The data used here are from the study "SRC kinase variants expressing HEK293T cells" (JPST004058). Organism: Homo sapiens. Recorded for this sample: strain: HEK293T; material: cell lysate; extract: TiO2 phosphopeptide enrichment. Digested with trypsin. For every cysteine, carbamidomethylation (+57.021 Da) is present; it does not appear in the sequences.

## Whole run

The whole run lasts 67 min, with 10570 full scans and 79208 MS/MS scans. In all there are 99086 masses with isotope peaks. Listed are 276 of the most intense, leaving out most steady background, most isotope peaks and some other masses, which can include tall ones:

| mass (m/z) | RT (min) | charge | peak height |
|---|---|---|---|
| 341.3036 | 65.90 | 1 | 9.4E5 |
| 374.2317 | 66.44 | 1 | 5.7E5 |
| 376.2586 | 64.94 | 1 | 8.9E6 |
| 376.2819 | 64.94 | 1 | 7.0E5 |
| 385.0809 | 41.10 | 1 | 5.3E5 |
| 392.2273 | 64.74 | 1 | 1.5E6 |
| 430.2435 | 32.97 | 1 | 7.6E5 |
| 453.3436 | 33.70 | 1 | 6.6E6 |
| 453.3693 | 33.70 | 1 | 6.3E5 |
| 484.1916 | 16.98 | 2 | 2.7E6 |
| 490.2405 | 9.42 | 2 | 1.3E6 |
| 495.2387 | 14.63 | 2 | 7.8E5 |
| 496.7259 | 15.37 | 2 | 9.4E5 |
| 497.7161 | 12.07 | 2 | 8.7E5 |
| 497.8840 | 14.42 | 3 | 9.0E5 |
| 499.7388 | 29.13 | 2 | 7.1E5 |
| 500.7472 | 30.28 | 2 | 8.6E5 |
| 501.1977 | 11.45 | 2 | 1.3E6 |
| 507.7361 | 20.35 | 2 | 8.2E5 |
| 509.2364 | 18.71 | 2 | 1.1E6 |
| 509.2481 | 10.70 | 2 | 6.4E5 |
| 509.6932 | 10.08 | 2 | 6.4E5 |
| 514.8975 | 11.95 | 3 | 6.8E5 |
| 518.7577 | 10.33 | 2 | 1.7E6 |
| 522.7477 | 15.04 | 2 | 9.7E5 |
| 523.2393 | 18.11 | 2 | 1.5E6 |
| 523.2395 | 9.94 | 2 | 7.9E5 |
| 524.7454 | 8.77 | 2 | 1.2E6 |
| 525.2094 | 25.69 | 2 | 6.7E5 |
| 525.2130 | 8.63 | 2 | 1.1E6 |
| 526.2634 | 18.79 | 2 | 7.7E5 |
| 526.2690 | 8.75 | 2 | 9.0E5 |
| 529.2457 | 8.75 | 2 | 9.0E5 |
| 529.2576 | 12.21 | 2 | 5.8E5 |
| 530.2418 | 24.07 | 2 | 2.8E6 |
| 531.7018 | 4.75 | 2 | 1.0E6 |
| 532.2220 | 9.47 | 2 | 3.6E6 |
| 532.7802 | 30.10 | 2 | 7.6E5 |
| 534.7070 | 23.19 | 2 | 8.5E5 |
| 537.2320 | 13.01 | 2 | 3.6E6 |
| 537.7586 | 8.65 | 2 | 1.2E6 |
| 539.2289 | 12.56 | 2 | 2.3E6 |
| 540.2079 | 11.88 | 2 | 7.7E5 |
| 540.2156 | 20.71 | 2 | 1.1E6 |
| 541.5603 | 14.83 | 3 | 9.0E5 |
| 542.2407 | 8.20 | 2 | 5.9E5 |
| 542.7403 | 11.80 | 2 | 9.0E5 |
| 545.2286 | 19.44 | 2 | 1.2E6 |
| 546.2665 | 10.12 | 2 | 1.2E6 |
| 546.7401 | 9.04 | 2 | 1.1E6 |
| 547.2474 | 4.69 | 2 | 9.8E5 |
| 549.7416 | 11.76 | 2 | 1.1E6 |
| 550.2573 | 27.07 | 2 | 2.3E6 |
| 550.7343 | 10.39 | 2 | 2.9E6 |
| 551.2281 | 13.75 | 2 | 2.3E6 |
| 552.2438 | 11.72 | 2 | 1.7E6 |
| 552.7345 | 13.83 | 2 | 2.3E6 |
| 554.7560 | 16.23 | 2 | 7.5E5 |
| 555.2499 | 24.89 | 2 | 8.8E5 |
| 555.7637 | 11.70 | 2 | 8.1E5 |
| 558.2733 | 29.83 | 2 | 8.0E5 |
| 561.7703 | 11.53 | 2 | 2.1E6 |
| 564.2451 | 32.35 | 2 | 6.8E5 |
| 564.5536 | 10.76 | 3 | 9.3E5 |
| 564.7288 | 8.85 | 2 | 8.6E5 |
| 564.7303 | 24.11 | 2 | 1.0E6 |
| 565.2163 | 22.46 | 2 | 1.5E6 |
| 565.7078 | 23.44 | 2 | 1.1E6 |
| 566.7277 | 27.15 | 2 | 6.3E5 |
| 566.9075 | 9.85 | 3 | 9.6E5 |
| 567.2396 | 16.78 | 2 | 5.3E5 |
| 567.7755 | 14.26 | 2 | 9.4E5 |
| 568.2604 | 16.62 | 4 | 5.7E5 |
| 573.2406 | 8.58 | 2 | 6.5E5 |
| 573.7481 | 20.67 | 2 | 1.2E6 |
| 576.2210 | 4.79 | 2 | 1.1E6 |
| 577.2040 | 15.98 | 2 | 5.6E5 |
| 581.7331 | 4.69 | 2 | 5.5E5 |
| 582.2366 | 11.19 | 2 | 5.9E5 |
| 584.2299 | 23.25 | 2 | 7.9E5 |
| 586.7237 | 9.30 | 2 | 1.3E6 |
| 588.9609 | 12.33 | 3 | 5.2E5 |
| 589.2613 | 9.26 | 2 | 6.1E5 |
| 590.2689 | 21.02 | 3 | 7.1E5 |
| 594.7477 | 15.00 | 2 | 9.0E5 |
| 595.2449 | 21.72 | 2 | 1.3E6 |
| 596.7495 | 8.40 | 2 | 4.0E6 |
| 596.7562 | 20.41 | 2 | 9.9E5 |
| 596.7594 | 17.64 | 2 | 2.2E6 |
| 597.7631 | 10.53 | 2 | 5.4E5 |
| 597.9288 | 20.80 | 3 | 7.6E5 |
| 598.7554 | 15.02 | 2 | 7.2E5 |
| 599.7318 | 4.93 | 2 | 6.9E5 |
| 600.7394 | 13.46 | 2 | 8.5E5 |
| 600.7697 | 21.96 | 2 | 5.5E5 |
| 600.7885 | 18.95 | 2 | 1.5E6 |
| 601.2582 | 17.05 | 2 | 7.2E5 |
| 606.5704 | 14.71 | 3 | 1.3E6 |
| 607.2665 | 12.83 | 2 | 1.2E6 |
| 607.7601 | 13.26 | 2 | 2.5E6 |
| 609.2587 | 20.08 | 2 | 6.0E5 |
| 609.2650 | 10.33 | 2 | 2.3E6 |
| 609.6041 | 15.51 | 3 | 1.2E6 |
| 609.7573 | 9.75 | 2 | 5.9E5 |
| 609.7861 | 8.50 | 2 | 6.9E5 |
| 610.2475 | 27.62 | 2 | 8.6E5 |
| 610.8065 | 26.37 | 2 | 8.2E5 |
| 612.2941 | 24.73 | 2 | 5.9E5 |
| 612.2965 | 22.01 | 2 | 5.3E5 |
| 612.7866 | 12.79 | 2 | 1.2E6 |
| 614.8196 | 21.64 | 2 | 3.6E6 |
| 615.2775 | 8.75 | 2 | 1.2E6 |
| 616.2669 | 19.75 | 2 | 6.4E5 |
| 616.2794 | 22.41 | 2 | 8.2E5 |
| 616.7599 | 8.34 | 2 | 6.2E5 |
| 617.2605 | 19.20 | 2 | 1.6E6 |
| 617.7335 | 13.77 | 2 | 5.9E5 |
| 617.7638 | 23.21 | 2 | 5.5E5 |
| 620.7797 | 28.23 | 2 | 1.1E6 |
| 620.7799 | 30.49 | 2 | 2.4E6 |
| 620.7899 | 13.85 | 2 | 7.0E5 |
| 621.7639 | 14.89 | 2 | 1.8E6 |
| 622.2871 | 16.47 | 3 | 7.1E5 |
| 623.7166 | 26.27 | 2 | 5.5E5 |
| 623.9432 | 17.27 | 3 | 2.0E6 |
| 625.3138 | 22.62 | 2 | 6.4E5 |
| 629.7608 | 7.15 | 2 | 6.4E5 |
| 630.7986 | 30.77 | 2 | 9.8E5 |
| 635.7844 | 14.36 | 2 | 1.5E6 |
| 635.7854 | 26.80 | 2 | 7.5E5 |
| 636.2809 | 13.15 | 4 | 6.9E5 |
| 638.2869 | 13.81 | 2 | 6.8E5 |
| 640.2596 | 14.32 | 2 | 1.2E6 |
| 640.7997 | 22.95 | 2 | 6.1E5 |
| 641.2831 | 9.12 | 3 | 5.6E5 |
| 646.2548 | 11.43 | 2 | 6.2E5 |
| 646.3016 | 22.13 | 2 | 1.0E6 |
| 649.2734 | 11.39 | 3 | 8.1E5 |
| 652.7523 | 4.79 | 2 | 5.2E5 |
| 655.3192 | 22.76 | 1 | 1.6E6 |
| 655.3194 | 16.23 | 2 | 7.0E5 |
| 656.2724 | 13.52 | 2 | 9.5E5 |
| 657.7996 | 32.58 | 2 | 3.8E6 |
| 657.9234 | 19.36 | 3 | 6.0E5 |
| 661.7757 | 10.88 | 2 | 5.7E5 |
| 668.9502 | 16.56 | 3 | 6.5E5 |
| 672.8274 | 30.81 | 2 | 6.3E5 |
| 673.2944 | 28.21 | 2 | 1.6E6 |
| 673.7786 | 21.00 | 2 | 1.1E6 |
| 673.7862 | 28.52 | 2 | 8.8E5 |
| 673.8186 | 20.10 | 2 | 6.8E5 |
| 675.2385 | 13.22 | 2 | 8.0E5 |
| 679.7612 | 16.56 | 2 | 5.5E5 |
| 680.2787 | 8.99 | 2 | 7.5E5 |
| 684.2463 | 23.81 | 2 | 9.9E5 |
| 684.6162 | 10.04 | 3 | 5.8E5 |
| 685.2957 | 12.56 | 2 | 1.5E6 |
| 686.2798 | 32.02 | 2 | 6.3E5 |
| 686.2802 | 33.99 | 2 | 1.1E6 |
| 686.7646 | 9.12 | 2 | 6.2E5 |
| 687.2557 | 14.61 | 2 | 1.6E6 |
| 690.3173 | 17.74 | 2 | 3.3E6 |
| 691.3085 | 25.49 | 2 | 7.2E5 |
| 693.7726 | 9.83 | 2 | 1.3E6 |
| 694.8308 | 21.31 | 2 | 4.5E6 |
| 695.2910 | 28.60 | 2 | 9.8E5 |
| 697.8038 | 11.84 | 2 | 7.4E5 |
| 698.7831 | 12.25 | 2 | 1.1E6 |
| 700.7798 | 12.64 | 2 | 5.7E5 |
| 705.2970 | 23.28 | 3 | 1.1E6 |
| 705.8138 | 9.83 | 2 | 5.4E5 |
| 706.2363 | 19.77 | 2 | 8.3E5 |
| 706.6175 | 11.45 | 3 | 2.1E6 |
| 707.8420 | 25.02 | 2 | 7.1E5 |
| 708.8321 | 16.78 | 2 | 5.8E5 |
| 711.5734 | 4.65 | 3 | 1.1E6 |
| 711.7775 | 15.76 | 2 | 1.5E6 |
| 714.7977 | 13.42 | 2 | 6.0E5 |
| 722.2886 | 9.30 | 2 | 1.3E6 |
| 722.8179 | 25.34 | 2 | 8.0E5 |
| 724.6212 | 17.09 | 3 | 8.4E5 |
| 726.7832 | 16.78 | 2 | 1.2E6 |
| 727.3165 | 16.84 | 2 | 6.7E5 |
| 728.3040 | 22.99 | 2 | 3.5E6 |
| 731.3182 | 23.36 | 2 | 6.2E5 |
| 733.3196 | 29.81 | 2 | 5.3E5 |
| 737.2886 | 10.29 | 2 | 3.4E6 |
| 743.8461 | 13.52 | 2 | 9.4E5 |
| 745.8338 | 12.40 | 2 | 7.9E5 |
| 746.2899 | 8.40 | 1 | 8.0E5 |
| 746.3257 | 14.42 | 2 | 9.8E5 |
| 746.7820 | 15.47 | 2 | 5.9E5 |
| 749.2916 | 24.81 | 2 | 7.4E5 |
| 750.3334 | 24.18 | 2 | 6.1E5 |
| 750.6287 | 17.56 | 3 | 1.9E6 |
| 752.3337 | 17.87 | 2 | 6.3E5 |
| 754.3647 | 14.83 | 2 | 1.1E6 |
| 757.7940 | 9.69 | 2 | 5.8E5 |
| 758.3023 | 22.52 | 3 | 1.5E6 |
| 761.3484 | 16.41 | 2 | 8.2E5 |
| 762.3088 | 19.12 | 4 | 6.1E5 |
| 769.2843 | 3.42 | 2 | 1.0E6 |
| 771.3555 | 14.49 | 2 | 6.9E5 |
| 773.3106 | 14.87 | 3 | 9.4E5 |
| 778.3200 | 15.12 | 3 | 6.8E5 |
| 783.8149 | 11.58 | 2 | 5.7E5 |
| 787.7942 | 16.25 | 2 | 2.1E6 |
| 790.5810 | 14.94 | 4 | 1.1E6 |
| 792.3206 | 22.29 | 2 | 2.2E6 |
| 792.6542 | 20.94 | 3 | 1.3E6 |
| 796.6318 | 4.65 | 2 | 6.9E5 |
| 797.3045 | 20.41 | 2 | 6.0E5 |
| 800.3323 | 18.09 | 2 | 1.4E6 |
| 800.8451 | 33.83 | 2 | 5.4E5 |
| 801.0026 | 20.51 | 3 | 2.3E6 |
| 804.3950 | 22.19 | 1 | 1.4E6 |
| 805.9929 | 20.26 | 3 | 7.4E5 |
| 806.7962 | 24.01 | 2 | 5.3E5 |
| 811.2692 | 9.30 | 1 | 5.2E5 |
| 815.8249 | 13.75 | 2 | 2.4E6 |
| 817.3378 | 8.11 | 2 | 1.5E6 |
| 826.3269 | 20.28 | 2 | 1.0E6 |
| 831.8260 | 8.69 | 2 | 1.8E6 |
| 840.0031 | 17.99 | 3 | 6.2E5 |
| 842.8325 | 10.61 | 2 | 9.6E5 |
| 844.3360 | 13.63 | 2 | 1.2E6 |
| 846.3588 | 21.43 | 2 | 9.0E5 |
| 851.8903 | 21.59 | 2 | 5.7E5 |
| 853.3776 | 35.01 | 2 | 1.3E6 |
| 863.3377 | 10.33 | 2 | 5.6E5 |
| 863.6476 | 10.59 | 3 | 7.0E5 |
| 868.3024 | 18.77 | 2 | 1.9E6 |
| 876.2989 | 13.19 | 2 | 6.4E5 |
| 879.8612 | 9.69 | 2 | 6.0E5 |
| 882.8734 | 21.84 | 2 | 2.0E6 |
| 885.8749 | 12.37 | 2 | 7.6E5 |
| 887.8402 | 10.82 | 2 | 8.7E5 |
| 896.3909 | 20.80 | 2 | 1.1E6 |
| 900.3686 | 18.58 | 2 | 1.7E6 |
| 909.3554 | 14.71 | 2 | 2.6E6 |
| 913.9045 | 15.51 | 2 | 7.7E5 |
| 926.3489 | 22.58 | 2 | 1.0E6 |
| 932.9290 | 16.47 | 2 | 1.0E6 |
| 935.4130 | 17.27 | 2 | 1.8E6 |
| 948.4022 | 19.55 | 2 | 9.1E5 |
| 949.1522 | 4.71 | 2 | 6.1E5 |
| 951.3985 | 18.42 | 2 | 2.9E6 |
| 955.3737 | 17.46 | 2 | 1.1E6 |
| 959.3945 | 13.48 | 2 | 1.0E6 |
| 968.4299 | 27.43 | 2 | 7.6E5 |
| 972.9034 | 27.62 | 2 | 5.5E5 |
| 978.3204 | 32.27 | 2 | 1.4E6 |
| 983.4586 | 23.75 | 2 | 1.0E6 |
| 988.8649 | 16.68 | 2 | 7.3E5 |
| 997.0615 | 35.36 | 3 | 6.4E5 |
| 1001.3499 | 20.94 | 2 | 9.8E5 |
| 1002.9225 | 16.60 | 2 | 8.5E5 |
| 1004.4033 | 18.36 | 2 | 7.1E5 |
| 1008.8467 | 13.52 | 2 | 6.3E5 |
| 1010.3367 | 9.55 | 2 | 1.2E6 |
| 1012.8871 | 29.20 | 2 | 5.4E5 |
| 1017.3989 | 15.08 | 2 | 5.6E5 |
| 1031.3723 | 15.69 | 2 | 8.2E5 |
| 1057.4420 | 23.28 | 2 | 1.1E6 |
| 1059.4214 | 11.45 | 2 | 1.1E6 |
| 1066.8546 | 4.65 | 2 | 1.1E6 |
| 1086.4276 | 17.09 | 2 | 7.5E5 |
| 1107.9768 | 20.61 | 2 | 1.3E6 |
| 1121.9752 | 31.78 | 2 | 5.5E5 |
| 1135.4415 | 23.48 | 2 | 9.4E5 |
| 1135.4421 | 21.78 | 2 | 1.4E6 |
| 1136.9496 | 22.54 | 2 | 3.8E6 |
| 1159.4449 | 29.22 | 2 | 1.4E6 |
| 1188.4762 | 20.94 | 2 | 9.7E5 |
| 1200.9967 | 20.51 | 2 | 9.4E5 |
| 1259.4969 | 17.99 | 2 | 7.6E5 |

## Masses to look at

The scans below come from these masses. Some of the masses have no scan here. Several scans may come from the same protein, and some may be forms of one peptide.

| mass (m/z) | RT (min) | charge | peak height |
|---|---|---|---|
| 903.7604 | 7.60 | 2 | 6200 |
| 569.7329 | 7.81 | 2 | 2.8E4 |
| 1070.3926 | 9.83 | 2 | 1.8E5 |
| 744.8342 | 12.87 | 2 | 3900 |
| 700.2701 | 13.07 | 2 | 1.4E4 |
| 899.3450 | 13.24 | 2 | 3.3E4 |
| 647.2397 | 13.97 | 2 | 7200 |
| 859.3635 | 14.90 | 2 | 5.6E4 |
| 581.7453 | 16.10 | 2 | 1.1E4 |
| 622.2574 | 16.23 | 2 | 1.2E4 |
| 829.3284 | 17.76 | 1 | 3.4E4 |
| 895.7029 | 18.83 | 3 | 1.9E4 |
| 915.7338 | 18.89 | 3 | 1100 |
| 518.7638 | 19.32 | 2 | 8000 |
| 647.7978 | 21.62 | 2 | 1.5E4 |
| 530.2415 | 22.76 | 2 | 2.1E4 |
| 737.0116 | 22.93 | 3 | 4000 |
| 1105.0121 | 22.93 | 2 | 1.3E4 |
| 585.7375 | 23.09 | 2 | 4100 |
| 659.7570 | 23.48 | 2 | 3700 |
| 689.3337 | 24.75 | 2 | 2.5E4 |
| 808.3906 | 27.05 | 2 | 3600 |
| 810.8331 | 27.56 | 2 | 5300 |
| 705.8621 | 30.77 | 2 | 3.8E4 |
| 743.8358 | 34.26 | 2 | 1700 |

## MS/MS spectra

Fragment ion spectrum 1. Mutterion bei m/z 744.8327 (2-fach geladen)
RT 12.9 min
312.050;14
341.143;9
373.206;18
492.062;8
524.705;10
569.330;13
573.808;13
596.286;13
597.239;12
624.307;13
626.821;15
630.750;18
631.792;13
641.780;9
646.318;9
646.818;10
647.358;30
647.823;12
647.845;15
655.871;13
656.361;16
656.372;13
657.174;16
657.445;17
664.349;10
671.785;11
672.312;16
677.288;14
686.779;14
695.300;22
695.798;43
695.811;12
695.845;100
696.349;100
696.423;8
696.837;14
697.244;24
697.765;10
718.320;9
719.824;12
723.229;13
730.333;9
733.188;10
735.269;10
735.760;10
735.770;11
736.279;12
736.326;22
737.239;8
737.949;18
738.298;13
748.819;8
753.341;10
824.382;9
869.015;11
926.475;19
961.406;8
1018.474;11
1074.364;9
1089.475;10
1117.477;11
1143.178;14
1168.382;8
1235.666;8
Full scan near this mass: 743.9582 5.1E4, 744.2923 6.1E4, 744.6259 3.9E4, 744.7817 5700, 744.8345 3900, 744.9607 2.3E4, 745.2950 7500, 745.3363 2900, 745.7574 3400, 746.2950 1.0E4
Identified fragments: 373.206 -> y3 +PEK | 569.330 -> y5 +PV | 736.326 -> y6 +S(ph) | 597.239 -> b5 | 753.341 -> b6 +R | 671.785 -> b11++ | 718.320 -> y6-H2O | 1018.474 -> b9-H3PO4 | 695.845 -> p-H3PO4++ | 696.349 -> p-H3PO4++ iso1
Best match: S(ph)RSVSRS(ph)PVPEK
Assignment confidence: very weak
Alternative assignments: SRS(ph)VSRS(ph)PVPEK [very weak]; SRSVS(ph)RS(ph)PVPEK [very weak]
From: Serine/arginine-rich splicing factor 5 (SRSF5, Q13243)

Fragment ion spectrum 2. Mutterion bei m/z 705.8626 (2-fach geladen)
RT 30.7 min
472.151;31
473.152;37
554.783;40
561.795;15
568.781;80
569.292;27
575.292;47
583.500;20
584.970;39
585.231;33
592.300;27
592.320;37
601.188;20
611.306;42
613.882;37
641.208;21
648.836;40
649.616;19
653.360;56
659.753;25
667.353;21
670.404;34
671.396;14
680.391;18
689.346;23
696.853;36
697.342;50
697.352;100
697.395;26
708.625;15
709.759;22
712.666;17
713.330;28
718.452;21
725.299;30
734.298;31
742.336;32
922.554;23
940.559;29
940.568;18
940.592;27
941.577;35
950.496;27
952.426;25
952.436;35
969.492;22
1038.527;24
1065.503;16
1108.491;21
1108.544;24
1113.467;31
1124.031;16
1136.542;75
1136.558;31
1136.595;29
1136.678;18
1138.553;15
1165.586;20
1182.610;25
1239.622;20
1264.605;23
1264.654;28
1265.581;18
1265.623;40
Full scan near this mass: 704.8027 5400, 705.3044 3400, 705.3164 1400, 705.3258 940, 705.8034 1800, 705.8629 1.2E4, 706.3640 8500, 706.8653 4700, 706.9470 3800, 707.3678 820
Identified fragments: 1182.610 -> y9 | 472.151 -> b3 +DLY(ph) | 585.231 -> b4 +I | 952.426 -> b7 +RPN | 1065.503 -> b8 +I | 1136.542 -> b9 +A | 568.781 -> b9++ | 1264.605 -> b10 +Q | 653.360 -> y6-NH3 | 922.554 -> y8-NH3 | 1165.586 -> y9-NH3 | 696.853 -> p-H2O++ | 697.352 -> p-NH3++
Best match: DLY(ph)IRPNIAQK
Assignment confidence: very strong
From: FACT complex subunit SPT16 (SUPT16H, Q9Y5B9)

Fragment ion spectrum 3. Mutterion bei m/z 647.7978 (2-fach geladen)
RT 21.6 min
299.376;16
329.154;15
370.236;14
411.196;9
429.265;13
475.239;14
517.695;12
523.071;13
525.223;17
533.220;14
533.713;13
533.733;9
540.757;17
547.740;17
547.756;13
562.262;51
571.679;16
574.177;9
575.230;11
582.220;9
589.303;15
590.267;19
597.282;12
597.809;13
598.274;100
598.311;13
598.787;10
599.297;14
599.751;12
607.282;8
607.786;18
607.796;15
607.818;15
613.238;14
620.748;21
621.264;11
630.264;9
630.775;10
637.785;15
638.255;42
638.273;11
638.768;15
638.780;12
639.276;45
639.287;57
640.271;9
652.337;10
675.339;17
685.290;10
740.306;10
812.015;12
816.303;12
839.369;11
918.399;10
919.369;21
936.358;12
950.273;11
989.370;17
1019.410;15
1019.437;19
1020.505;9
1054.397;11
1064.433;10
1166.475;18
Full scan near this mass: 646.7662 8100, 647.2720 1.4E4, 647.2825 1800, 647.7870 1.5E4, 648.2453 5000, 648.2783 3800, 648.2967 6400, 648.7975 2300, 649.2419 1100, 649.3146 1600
Identified fragments: 562.262 -> y5 | 675.339 -> y6 +L | 1019.410 -> y8 +TY(ph) | 1166.475 -> y9 +F | 575.230 -> y9-NH3++ | 638.780 -> p-H2O++ | 639.287 -> p-NH3++
Best match: KFTY(ph)LGSQDR
Assignment confidence: strong
From: Zinc finger CCCH-type antiviral protein 1 (ZC3HAV1, Q7Z2W4)

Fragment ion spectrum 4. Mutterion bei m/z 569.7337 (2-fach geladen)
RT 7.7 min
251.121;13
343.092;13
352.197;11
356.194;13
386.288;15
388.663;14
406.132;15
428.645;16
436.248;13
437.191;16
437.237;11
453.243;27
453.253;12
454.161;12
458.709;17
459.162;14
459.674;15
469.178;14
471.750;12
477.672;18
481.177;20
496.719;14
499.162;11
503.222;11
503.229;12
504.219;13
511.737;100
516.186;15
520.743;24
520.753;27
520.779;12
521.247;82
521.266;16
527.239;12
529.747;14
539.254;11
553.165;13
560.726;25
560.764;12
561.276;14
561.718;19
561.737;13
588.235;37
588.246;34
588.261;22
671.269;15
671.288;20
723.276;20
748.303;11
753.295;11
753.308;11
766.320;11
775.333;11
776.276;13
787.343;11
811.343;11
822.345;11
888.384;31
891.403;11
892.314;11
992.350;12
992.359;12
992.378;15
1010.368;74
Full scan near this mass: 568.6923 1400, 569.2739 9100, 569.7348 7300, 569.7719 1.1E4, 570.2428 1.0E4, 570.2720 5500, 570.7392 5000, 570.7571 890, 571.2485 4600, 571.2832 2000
Identified fragments: 588.246 -> y4 | 428.645 -> y6++ +ST(ph) | 1010.368 -> y8 +GP | 992.350 -> b8 | 671.288 -> y5-H3PO4 | 352.197 -> b4-H2O | 453.243 -> b5-H3PO4 | 520.743 -> p-H3PO4++ | 560.726 -> p-H2O++
Best match: KGPST(ph)PY(ph)TK
Assignment confidence: weak
Alternative assignments: KGPS(ph)TPY(ph)TK [very weak]; KGPST(ph)PYT(ph)K [very weak]; KGPS(ph)TPYT(ph)K [very weak]
From: SWI/SNF complex subunit SMARCC2 (SMARCC2, Q8TAQ2)

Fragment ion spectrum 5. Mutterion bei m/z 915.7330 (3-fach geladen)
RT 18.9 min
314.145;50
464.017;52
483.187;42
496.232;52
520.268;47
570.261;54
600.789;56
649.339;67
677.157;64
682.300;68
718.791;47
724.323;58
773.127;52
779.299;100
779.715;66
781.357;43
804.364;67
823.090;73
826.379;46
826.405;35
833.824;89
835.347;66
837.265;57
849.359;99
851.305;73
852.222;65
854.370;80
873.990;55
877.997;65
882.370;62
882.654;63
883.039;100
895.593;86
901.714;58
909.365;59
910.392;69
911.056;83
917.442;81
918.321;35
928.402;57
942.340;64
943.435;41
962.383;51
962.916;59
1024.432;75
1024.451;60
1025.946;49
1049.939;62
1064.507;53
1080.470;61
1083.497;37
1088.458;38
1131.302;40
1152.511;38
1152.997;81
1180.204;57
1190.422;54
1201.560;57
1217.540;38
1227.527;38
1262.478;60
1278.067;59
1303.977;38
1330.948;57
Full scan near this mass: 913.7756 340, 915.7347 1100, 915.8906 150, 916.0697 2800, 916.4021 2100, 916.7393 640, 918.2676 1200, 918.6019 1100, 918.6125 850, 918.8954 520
Identified fragments: 520.268 -> y5 | 718.791 -> y13++ | 1024.432 -> y19++ | 1088.458 -> y20++ +Q | 1152.511 -> y21++ +Q | 314.145 -> b3 +GQQ | 570.261 -> b5 +QQ | 826.379 -> b7 +QQ | 1064.507 -> b9-H2O
Best match: GQQQQQQQQGAVGHGY(ph)YMAGGTSQK
Assignment confidence: weak
Alternative assignments: GQQQQQQQQGAVGHGYY(ph)MAGGTSQK [very weak]
From: Angiomotin-like protein 1 (AMOTL1, Q8IY63)

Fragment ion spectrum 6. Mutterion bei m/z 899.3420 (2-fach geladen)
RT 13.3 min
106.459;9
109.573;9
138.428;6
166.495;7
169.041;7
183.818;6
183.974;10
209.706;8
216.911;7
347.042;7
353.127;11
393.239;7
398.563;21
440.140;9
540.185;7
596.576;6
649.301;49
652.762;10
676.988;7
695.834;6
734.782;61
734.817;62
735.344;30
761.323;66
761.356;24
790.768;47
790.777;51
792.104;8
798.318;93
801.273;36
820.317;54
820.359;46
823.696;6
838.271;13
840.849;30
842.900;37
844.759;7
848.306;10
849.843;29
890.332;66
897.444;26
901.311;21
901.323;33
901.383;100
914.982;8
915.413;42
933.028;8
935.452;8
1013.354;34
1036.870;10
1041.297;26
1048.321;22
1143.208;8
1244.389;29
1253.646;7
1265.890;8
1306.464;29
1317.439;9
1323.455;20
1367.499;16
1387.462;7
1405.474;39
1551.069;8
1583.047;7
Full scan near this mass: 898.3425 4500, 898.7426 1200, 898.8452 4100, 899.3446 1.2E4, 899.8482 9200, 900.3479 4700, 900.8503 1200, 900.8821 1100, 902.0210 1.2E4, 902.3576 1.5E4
Identified fragments: 820.317 -> y6 | 1323.455 -> y9 +PYY(ph) | 798.318 -> y12++ +SGK | 735.344 -> b7 | 1306.464 -> y9-NH3 | 1317.439 -> b10-H2O | 890.332 -> p-H2O++
Best match: SDSGKPYY(ph)Y(ph)NSQTK
Assignment confidence: moderate
Alternative assignments: SDSGKPY(ph)YY(ph)NSQTK [very weak]; SDSGKPY(ph)Y(ph)YNSQTK [very weak]
From: Pre-mRNA-processing factor 40 homolog A (PRPF40A, O75400)

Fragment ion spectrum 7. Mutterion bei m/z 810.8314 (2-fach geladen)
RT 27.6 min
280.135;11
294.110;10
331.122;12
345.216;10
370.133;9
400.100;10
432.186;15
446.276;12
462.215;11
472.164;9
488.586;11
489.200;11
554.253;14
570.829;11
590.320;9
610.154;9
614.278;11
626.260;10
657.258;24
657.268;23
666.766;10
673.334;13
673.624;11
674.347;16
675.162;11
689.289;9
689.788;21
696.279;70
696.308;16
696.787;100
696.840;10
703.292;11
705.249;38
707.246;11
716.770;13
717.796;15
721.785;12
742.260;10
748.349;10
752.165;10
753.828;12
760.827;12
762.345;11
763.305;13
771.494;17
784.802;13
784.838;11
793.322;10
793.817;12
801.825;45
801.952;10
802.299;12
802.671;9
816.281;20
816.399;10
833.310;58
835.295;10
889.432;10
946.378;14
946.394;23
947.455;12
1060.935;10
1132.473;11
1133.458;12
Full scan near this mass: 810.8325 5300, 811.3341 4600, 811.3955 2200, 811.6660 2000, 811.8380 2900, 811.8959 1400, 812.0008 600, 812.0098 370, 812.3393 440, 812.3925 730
Identified fragments: 462.215 -> y4 | 705.249 -> y5 +Y(ph) | 833.310 -> y6 +Q | 946.394 -> y7 +I | 1132.473 -> y8 +W | 689.289 -> y11++ +SGT | 331.122 -> b3 +NES | 489.200 -> b5 +GT | 816.281 -> y6-NH3 | 370.133 -> b4-H2O | 472.164 -> b5-NH3 | 657.268 -> b6-H2O | 801.825 -> p-H2O++ | 432.186 -> int SGTW
Best match: NESGTWIQY(ph)GEEK
Assignment confidence: very strong
From: Zinc finger CCCH-type antiviral protein 1 (ZC3HAV1, Q7Z2W4)

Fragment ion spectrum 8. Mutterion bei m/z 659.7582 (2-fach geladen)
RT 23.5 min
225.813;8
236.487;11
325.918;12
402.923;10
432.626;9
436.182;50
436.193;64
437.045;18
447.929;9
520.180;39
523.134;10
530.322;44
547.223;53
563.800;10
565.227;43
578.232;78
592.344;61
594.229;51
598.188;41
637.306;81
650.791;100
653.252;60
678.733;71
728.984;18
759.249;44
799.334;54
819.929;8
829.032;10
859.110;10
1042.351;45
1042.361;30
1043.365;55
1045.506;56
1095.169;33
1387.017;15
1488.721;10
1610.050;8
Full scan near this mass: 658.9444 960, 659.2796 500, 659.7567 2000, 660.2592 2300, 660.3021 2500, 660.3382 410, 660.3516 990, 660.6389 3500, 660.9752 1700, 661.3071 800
Identified fragments: 436.182 -> y3 +CEK | 565.227 -> y4 +E | 799.334 -> y6 +AY | 1042.361 -> y7 +Y(ph) | 578.232 -> y8++ +L | 520.180 -> b3 +YLY(ph) | 1043.365 -> b7 | 547.223 -> y4-H2O
Best match: YLY(ph)AYECEK
Assignment confidence: very strong
From: AT-rich interactive domain-containing protein 3B (ARID3B, Q8IVW6)

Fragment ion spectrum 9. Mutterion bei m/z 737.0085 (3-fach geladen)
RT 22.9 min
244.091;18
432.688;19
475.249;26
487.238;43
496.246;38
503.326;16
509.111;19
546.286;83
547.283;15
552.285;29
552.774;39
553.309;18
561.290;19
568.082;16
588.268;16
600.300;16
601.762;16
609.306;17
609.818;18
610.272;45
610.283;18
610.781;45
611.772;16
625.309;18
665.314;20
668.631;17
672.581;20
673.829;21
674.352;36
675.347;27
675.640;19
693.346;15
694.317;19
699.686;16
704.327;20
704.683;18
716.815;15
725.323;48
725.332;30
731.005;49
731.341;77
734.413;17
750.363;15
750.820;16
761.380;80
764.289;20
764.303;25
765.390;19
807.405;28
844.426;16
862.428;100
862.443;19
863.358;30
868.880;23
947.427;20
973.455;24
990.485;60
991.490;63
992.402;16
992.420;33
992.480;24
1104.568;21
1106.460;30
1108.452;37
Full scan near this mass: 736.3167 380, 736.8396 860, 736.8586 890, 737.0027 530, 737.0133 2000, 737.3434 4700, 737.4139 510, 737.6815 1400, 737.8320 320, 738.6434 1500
Identified fragments: 475.249 -> y4 | 546.286 -> y5 +A | 674.352 -> y6 +Q | 761.380 -> y7 +S | 862.428 -> y8 +T | 990.485 -> y9 +Q | 552.285 -> y10++ +I | 609.306 -> y11++ +N | 673.829 -> y12++ +E | 764.303 -> b7 | 863.358 -> b8 +V | 992.402 -> b9 +E | 1106.460 -> b10 +N | 844.426 -> y8-H2O | 973.455 -> y9-NH3 | 487.238 -> y9-NH3++ | 600.300 -> y11-H2O++ | 665.314 -> y12-NH3++ | 947.427 -> y17-NH3++ | 765.390 -> b8-H3PO4 | 731.005 -> p-H2O+++ | 731.341 -> p-NH3+++ | 244.091 -> int EN | 991.490 -> y9 iso1
Best match: VAQNS(ph)PSVENIQTSQAEQAK
Assignment confidence: strong
Alternative assignments: VAQNSPS(ph)VENIQTSQAEQAK [very weak]
From: PHD finger protein 3 (PHF3, Q92576)

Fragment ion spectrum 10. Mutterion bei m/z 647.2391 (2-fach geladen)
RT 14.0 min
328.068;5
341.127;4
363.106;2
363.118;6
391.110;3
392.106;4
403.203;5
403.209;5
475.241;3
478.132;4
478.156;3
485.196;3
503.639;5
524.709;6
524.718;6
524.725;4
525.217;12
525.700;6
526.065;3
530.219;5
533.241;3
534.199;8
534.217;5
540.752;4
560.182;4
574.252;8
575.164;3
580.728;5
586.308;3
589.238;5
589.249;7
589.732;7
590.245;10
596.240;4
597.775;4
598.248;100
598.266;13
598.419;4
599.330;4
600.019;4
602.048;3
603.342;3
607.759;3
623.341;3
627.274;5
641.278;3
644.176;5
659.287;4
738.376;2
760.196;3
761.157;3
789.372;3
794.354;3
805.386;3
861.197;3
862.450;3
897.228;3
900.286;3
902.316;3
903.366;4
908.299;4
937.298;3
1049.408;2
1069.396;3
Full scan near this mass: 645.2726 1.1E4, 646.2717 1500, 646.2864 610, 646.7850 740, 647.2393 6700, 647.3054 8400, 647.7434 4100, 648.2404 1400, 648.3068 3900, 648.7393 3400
Identified fragments: 903.366 -> y7 | 391.110 -> b2 +FY(ph) | 478.132 -> b3 +S | 897.228 -> b6 +DS(ph)H | 603.342 -> y5-H3PO4 | 805.386 -> y7-H3PO4 | 403.203 -> y7-H3PO4++ | 524.718 -> y8-H3PO4++ | 575.164 -> b4-H2O | 1049.408 -> b8-H3PO4 | 363.106 -> a2 | 598.248 -> p-H3PO4++
Best match: FY(ph)SDS(ph)HHLK
Assignment confidence: moderate
Alternative assignments: FY(ph)S(ph)DSHHLK [very weak]
From: PHD finger protein 3 (PHF3, Q92576)

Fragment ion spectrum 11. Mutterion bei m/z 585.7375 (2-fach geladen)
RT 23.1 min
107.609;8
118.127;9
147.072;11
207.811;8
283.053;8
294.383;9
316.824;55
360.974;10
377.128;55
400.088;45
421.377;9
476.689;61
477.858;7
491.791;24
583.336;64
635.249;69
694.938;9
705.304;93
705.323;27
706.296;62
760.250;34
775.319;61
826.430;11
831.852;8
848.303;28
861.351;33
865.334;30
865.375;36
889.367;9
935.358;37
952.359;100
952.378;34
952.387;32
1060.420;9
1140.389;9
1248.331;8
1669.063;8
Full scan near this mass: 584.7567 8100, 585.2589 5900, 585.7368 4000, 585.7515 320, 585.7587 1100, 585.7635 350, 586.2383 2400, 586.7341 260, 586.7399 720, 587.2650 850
Identified fragments: 705.304 -> y5 | 865.334 -> y6 +C | 952.359 -> y7 +S | 476.689 -> y7++ | 848.303 -> y6-NH3
Best match: AFSCSSY(ph)IR
Assignment confidence: strong
From: Zinc finger protein 791 (ZNF791, Q3KP31) (or a close relative)

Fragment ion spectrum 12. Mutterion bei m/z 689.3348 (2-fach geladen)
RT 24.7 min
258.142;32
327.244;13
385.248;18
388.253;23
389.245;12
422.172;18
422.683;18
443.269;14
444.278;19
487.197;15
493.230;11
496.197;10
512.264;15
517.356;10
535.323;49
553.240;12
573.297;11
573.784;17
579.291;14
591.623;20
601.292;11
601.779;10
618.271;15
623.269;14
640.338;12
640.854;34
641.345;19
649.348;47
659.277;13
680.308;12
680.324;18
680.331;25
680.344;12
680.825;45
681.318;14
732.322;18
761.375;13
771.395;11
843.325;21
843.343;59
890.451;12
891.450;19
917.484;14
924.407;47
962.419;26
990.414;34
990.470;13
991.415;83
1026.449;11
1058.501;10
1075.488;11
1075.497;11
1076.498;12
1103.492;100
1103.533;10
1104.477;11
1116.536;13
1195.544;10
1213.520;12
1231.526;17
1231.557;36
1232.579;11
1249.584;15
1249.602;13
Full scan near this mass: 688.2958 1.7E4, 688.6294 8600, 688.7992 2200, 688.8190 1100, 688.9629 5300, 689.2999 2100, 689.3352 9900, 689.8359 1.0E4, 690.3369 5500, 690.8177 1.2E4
Identified fragments: 388.253 -> y3 +LQK | 535.323 -> y4 +F | 843.343 -> b6 | 422.172 -> b6++ | 990.414 -> b7 +F | 1103.492 -> b8 +L | 1231.557 -> b9 +Q | 258.142 -> y2-NH3 | 1104.477 -> y8-H2O | 553.240 -> y8-NH3++ | 487.197 -> b7-NH3++ | 1213.520 -> b9-H2O | 962.419 -> a7 | 1075.497 -> a8 | 640.338 -> p-H3PO4++ | 680.324 -> p-H2O++ | 680.825 -> p-NH3++ | 1076.498 -> a8 iso1
Best match: RVQSY(ph)EFLQK
Assignment confidence: strong
From: DNA-directed RNA polymerase III subunit RPC5 (POLR3E, Q9NVU0)

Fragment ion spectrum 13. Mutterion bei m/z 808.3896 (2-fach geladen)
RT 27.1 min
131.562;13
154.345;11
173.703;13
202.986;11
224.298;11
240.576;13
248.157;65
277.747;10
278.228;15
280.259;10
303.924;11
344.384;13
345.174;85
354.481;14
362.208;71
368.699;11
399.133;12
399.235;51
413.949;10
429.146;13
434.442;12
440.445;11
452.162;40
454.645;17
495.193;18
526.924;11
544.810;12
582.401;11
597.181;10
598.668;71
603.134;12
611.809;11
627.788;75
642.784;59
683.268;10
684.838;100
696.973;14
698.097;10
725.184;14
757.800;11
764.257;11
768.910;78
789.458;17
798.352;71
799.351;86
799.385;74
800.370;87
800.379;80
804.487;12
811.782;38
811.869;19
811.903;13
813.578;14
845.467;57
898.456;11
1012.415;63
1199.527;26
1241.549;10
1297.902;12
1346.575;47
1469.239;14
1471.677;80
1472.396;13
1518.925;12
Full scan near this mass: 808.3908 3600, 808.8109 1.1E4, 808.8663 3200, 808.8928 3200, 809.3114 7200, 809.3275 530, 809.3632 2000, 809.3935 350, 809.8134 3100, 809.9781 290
Identified fragments: 248.157 -> y2 +TK | 362.208 -> y3 +N | 845.467 -> y7 | 1346.575 -> y10 +EEY(ph) | 399.235 -> b3 +IRE | 627.788 -> b9++ | 345.174 -> y3-NH3 | 1199.527 -> y9-H2O | 799.385 -> p-H2O++
Best match: IREEY(ph)EQILNTK
Assignment confidence: strong
From: Akirin-1 (AKIRIN1, Q9H9L7)

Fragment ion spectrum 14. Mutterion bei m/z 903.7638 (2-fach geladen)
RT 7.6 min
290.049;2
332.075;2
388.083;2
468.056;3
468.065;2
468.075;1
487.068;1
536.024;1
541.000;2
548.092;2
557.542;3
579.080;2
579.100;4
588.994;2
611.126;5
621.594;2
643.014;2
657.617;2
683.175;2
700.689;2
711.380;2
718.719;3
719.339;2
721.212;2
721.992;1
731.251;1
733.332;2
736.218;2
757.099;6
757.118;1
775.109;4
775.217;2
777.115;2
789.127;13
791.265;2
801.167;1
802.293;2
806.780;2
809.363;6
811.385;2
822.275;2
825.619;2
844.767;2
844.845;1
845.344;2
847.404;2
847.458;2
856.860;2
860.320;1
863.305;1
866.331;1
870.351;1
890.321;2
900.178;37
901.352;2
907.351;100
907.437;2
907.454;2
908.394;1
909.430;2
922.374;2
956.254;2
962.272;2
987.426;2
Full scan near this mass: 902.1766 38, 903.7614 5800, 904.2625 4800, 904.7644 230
Identified fragments: none
Best match: no confident match

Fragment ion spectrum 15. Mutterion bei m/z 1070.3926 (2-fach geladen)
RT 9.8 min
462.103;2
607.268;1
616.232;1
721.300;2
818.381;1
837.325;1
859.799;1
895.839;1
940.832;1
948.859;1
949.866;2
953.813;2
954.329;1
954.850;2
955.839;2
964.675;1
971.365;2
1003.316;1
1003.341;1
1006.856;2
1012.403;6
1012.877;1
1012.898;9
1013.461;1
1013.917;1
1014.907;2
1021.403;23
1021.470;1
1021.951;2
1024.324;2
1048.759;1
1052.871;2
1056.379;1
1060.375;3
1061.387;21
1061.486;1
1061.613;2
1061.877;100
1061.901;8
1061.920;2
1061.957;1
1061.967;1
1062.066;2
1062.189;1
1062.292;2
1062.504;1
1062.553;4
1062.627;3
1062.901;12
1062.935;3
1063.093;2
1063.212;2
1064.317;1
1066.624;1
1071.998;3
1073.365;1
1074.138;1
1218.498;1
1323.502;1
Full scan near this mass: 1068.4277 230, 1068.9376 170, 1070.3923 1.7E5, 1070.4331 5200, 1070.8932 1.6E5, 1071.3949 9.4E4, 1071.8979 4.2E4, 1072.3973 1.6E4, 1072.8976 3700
Identified fragments: 607.268 -> y5 | 721.300 -> y6 +N | 1003.316 -> y8 +S(ph)D | 616.232 -> b6 | 953.813 -> b16++ | 940.832 -> y16-NH3++ | 1021.403 -> p-H3PO4++ | 1061.387 -> p-H2O++ | 1061.877 -> p-NH3++
Best match: QNGSNDSDRYS(ph)DNEEDSK
Assignment confidence: very weak
Alternative assignments: QNGSNDSDRY(ph)SDNEEDSK [very weak]; QNGSNDS(ph)DRYSDNEEDSK [very weak]; QNGS(ph)NDSDRYSDNEEDSK [very weak]
From: Lamina-associated polypeptide 2, isoforms beta/gamma (TMPO, P42167)

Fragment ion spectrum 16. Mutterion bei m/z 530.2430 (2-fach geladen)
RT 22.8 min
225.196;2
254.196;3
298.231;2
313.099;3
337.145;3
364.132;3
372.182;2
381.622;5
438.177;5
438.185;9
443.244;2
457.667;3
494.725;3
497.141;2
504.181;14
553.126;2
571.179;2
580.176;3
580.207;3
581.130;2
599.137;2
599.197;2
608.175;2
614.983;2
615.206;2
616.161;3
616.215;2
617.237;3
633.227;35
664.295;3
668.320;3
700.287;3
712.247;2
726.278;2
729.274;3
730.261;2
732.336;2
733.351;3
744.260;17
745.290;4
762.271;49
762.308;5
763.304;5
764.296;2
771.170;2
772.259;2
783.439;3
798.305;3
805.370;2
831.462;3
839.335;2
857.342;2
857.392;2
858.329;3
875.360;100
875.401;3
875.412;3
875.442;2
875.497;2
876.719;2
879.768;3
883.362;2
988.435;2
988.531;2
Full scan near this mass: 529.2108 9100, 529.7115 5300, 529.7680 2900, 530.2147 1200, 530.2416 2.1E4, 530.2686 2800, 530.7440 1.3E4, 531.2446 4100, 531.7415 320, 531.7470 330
Identified fragments: 504.181 -> y3 +Y(ph)NK | 633.227 -> y4 +E | 762.271 -> y5 +E | 875.360 -> y6 +L | 438.185 -> y6++ | 988.435 -> y7 +L | 494.725 -> y7++ | 615.206 -> y4-H2O | 744.260 -> y5-H2O | 857.342 -> y6-H2O | 858.329 -> y6-NH3 | 616.161 -> int EEY(ph)N
Best match: ALLEEY(ph)NK
Assignment confidence: very strong
From: Dynactin subunit 3 (DCTN3, O75935)

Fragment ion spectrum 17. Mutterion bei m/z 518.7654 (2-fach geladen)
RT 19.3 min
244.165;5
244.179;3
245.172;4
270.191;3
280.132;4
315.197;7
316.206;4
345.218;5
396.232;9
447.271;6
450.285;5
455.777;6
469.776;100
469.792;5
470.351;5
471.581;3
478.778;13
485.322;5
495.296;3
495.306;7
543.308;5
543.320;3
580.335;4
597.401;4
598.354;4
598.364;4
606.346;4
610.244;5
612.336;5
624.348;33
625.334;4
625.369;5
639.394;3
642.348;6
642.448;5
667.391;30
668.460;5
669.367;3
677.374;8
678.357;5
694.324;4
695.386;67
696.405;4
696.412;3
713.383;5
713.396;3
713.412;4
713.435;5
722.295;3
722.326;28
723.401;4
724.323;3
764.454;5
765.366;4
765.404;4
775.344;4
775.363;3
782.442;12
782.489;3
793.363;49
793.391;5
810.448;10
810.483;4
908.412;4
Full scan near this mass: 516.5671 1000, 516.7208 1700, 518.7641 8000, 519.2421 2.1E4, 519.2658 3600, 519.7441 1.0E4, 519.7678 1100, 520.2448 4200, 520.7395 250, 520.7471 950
Identified fragments: 244.165 -> y2 +PK | 315.197 -> y3 +A | 543.308 -> y5 +VE | 270.191 -> b2 +RL | 722.326 -> b6 | 793.363 -> b7 +A | 612.336 -> y6-H3PO4 | 669.367 -> y7-H3PO4 | 782.442 -> y8-H3PO4 | 396.232 -> b4-H3PO4 | 495.306 -> b5-H3PO4 | 624.348 -> b6-H3PO4 | 695.386 -> b7-H3PO4 | 775.344 -> b7-H2O | 694.324 -> a6 | 765.366 -> a7 | 469.776 -> p-H3PO4++
Best match: RLGS(ph)VEAPK
Assignment confidence: very strong
From: 28S rRNA (cytosine(4447)-C(5))-methyltransferase (NOP2, P46087)

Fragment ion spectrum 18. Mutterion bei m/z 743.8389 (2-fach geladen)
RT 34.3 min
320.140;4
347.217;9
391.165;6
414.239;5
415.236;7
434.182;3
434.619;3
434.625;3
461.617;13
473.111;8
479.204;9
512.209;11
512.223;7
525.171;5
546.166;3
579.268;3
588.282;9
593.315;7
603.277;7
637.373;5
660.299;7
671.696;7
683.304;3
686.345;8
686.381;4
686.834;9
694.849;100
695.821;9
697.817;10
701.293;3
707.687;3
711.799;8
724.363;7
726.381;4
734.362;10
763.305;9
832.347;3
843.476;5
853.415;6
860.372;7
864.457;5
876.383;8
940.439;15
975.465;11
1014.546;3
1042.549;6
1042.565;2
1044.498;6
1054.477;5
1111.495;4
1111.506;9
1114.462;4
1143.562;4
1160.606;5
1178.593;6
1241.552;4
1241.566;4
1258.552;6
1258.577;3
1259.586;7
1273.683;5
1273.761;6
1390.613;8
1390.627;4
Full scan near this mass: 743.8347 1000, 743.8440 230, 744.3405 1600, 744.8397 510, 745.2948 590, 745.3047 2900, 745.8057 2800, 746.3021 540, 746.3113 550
Identified fragments: 512.209 -> y4 | 724.363 -> y6 +IV | 853.415 -> y7 +E | 940.439 -> y8 +S | 1054.477 -> y9 +N | 1111.506 -> y10 +G | 1258.577 -> y11 +F | 763.305 -> b7 | 876.383 -> b8 +I | 975.465 -> b9 +V | 414.239 -> y4-H3PO4 | 1160.606 -> y11-H3PO4 | 1241.552 -> y11-NH3 | 1044.498 -> b10-H3PO4 | 694.849 -> p-H3PO4++
Best match: PMFGNSEIVS(ph)PTK
Assignment confidence: strong
Alternative assignments: PMFGNSEIVSPT(ph)K [very weak]
From: Teashirt homolog 3 (TSHZ3, Q63HK5)

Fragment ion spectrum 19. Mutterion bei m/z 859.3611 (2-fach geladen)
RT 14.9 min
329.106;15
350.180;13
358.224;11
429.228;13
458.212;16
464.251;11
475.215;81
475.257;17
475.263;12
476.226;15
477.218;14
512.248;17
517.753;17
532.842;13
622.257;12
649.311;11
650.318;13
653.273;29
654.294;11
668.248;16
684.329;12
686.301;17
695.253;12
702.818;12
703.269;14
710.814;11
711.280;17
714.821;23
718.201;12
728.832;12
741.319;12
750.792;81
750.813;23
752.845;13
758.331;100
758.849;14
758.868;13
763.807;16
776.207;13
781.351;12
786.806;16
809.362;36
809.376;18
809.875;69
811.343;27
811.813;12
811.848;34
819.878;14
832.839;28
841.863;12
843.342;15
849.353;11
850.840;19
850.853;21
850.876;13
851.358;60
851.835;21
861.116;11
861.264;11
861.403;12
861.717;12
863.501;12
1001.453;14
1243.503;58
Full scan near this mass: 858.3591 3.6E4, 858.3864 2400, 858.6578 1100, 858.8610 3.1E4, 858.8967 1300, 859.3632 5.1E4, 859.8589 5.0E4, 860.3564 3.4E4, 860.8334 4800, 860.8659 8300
Identified fragments: 1243.503 -> y9 | 622.257 -> y9++ | 686.301 -> y10++ +K | 714.821 -> y11++ +G | 758.331 -> y12++ +S | 475.215 -> b5 | 329.106 -> b4-H2O | 850.840 -> p-NH3++
Best match: SDSGKPYY(ph)YNSQTK
Assignment confidence: very weak
Alternative assignments: SDSGKPY(ph)YYNSQTK [very weak]; SDSGKPYYY(ph)NSQTK [very weak]
From: Pre-mRNA-processing factor 40 homolog A (PRPF40A, O75400)

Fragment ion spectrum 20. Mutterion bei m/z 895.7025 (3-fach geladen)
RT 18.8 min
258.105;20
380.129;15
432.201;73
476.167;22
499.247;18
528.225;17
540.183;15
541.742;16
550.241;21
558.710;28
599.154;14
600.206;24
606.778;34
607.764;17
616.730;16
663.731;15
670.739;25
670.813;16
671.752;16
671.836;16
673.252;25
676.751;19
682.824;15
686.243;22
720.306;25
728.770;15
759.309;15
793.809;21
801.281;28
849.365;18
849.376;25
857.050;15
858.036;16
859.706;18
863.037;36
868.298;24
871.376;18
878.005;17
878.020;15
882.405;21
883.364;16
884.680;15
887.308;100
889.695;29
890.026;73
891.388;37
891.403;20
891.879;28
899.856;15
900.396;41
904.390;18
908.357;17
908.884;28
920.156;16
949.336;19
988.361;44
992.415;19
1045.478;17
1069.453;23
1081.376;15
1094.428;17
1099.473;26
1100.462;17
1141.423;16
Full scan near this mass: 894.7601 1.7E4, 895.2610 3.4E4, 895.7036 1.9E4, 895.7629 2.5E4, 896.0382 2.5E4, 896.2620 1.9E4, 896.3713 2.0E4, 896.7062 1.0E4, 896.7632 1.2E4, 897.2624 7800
Identified fragments: 432.201 -> y3 +PCR | 686.243 -> y5 +SS(ph) | 887.308 -> y7 +SN | 988.361 -> y8 +T | 558.710 -> y9++ +Q | 673.252 -> y11++ +DN | 793.809 -> y13++ +LQ | 499.247 -> b4 | 871.376 -> b7 +DQE | 1099.473 -> b9 +NN | 728.770 -> y12-NH3++ | 863.037 -> p-H3PO4+++ | 889.695 -> p-H2O+++ | 890.026 -> p-NH3+++
Best match: QLQEDQENNLQDNQTSNSS(ph)PCR
Assignment confidence: weak
Alternative assignments: QLQEDQENNLQDNQTS(ph)NSSPCR [very weak]; QLQEDQENNLQDNQTSNS(ph)SPCR [very weak]
From: PHD finger protein 3 (PHF3, Q92576)

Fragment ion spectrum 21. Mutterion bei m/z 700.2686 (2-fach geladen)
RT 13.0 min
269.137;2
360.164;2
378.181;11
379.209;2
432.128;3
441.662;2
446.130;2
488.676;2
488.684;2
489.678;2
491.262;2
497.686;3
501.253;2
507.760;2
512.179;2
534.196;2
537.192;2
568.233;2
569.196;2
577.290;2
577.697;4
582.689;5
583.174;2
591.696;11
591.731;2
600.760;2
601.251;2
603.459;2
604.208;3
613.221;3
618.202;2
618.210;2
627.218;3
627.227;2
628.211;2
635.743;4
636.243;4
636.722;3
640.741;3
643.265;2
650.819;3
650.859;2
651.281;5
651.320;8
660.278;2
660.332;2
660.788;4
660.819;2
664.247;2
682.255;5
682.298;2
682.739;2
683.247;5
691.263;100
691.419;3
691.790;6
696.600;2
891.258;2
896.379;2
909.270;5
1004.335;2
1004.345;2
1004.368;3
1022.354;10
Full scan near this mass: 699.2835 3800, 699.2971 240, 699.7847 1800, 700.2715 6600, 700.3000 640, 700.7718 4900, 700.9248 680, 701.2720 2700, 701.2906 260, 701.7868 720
Identified fragments: 378.181 -> y3 +CAK | 491.262 -> y4 +I | 635.743 -> y8++ | 909.270 -> b5 | 1022.354 -> b6 +I | 591.696 -> b7++ +C | 627.218 -> b8++ +A | 627.227 -> y8-NH3++ | 891.258 -> b5-H2O | 446.130 -> b5-H2O++ | 1004.345 -> b6-H2O | 582.689 -> b7-H2O++ | 618.210 -> b8-H2O++ | 651.281 -> p-H3PO4++ | 691.263 -> p-H2O++ | 636.243 -> y8++ iso1
Best match: ERY(ph)Y(ph)HICAK
Assignment confidence: very strong
From: DNA methyltransferase 1-associated protein 1 (DMAP1, Q9NPF5)

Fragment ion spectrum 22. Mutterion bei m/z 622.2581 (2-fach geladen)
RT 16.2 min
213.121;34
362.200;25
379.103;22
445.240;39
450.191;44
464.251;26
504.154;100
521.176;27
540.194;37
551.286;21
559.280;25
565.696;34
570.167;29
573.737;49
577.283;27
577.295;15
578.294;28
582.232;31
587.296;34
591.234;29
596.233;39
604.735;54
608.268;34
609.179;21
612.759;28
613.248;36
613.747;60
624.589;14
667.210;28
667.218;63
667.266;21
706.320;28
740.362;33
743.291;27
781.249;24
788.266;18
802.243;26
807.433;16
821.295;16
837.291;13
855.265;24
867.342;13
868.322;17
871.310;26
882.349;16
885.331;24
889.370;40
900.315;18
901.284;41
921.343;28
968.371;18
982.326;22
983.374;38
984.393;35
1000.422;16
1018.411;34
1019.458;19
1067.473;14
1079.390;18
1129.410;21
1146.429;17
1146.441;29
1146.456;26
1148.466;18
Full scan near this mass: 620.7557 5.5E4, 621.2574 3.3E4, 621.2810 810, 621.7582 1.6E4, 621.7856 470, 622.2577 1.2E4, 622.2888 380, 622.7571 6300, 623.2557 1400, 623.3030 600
Identified fragments: 577.295 -> y5 | 740.362 -> y6 +Y | 983.374 -> y7 +Y(ph) | 1146.456 -> y8 +Y | 573.737 -> y8++ | 504.154 -> b3 +PYY(ph) | 667.218 -> b4 +Y | 781.249 -> b5 +N | 445.240 -> y4-H2O | 559.280 -> y5-H2O | 1129.410 -> y8-NH3 | 1079.390 -> b8-H2O | 613.248 -> p-H2O++ | 613.747 -> p-NH3++ | 570.167 -> int YY(ph)Y
Best match: PYY(ph)YNSQTK
Assignment confidence: very strong
From: Pre-mRNA-processing factor 40 homolog A (PRPF40A, O75400)

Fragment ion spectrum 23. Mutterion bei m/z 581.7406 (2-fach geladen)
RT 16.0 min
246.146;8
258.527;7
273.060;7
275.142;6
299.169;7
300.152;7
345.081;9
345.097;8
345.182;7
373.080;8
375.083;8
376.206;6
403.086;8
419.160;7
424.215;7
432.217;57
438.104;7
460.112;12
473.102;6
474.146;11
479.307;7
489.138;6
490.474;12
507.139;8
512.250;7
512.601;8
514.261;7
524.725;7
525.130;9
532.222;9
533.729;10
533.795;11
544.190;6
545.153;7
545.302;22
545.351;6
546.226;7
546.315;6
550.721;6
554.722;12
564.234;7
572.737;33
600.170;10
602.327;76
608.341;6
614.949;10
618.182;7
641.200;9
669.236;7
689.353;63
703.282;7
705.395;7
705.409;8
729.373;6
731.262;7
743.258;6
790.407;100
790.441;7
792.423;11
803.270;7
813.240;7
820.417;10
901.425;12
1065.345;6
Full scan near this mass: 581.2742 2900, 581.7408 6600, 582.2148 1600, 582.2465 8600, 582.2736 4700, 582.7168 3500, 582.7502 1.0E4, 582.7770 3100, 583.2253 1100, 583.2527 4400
Identified fragments: 432.217 -> y4 | 545.302 -> y5 +I | 602.327 -> y6 +G | 689.353 -> y7 +S | 345.182 -> y7++ | 790.407 -> y8 +T | 373.080 -> b2 +Y(ph)E | 618.182 -> b5 +TSG | 731.262 -> b6 +I | 901.425 -> y9-H2O | 600.170 -> b5-H2O | 345.081 -> a2 | 572.737 -> p-H2O++ | 300.152 -> int IGE
Best match: Y(ph)ETSGIGEAR
Assignment confidence: very strong
From: Syntaxin-binding protein 1 (STXBP1, P61764)

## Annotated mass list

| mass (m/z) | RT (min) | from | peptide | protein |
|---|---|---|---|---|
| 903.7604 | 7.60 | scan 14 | unknown | - |
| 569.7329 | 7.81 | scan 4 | KGPST(ph)PY(ph)TK (site uncertain) | SMARCC2 |
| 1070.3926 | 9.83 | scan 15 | QNGSNDSDRYS(ph)DNEEDSK (site uncertain) | TMPO |
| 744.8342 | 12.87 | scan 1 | S(ph)RSVSRS(ph)PVPEK (site uncertain) | SRSF5 |
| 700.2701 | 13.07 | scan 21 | ERY(ph)Y(ph)HICAK | DMAP1 |
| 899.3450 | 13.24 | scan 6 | SDSGKPYY(ph)Y(ph)NSQTK (site uncertain) | PRPF40A |
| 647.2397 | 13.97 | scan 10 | FY(ph)SDS(ph)HHLK (site uncertain) | PHF3 |
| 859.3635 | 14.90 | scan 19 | SDSGKPYY(ph)YNSQTK (site uncertain) | PRPF40A |
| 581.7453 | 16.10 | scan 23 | Y(ph)ETSGIGEAR | STXBP1 |
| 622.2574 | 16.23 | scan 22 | PYY(ph)YNSQTK | PRPF40A |
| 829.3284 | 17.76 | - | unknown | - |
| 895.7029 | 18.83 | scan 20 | QLQEDQENNLQDNQTSNSS(ph)PCR (site uncertain) | PHF3 |
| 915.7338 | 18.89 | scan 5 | GQQQQQQQQGAVGHGY(ph)YMAGGTSQK (site uncertain) | AMOTL1 |
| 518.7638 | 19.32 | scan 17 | RLGS(ph)VEAPK | NOP2 |
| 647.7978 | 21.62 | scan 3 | KFTY(ph)LGSQDR | ZC3HAV1 |
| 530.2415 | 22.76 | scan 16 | ALLEEY(ph)NK | DCTN3 |
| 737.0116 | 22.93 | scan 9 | VAQNS(ph)PSVENIQTSQAEQAK (site uncertain) | PHF3 |
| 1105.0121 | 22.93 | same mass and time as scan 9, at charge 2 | VAQNS(ph)PSVENIQTSQAEQAK (site uncertain) | PHF3 |
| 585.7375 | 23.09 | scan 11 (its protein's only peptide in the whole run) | AFSCSSY(ph)IR | ZNF791 (or a close relative) (rests on one peptide) |
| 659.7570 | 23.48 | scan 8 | YLY(ph)AYECEK | ARID3B |
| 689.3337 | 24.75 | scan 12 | RVQSY(ph)EFLQK | POLR3E |
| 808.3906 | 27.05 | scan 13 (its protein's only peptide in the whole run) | IREEY(ph)EQILNTK | AKIRIN1 (rests on one peptide) |
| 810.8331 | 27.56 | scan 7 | NESGTWIQY(ph)GEEK | ZC3HAV1 |
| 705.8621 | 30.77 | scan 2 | DLY(ph)IRPNIAQK | SUPT16H |
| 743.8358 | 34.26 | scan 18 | PMFGNSEIVS(ph)PTK (site uncertain) | TSHZ3 |

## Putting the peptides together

- Scans 3 and 7: 2 peptides of Zinc finger CCCH-type antiviral protein 1 (ZC3HAV1, Q7Z2W4). These scans cover residues 296-305 and 613-625 of its 902 residues.
- Scans 6, 19 and 22: 2 peptides of Pre-mRNA-processing factor 40 homolog A (PRPF40A, O75400). These scans cover residues 192-205 of its 957 residues.
- Scans 9, 10 and 20: 3 peptides of PHD finger protein 3 (PHF3, Q92576). These scans cover residues 1596-1617, 1718-1737 and 1923-1931 of its 2039 residues.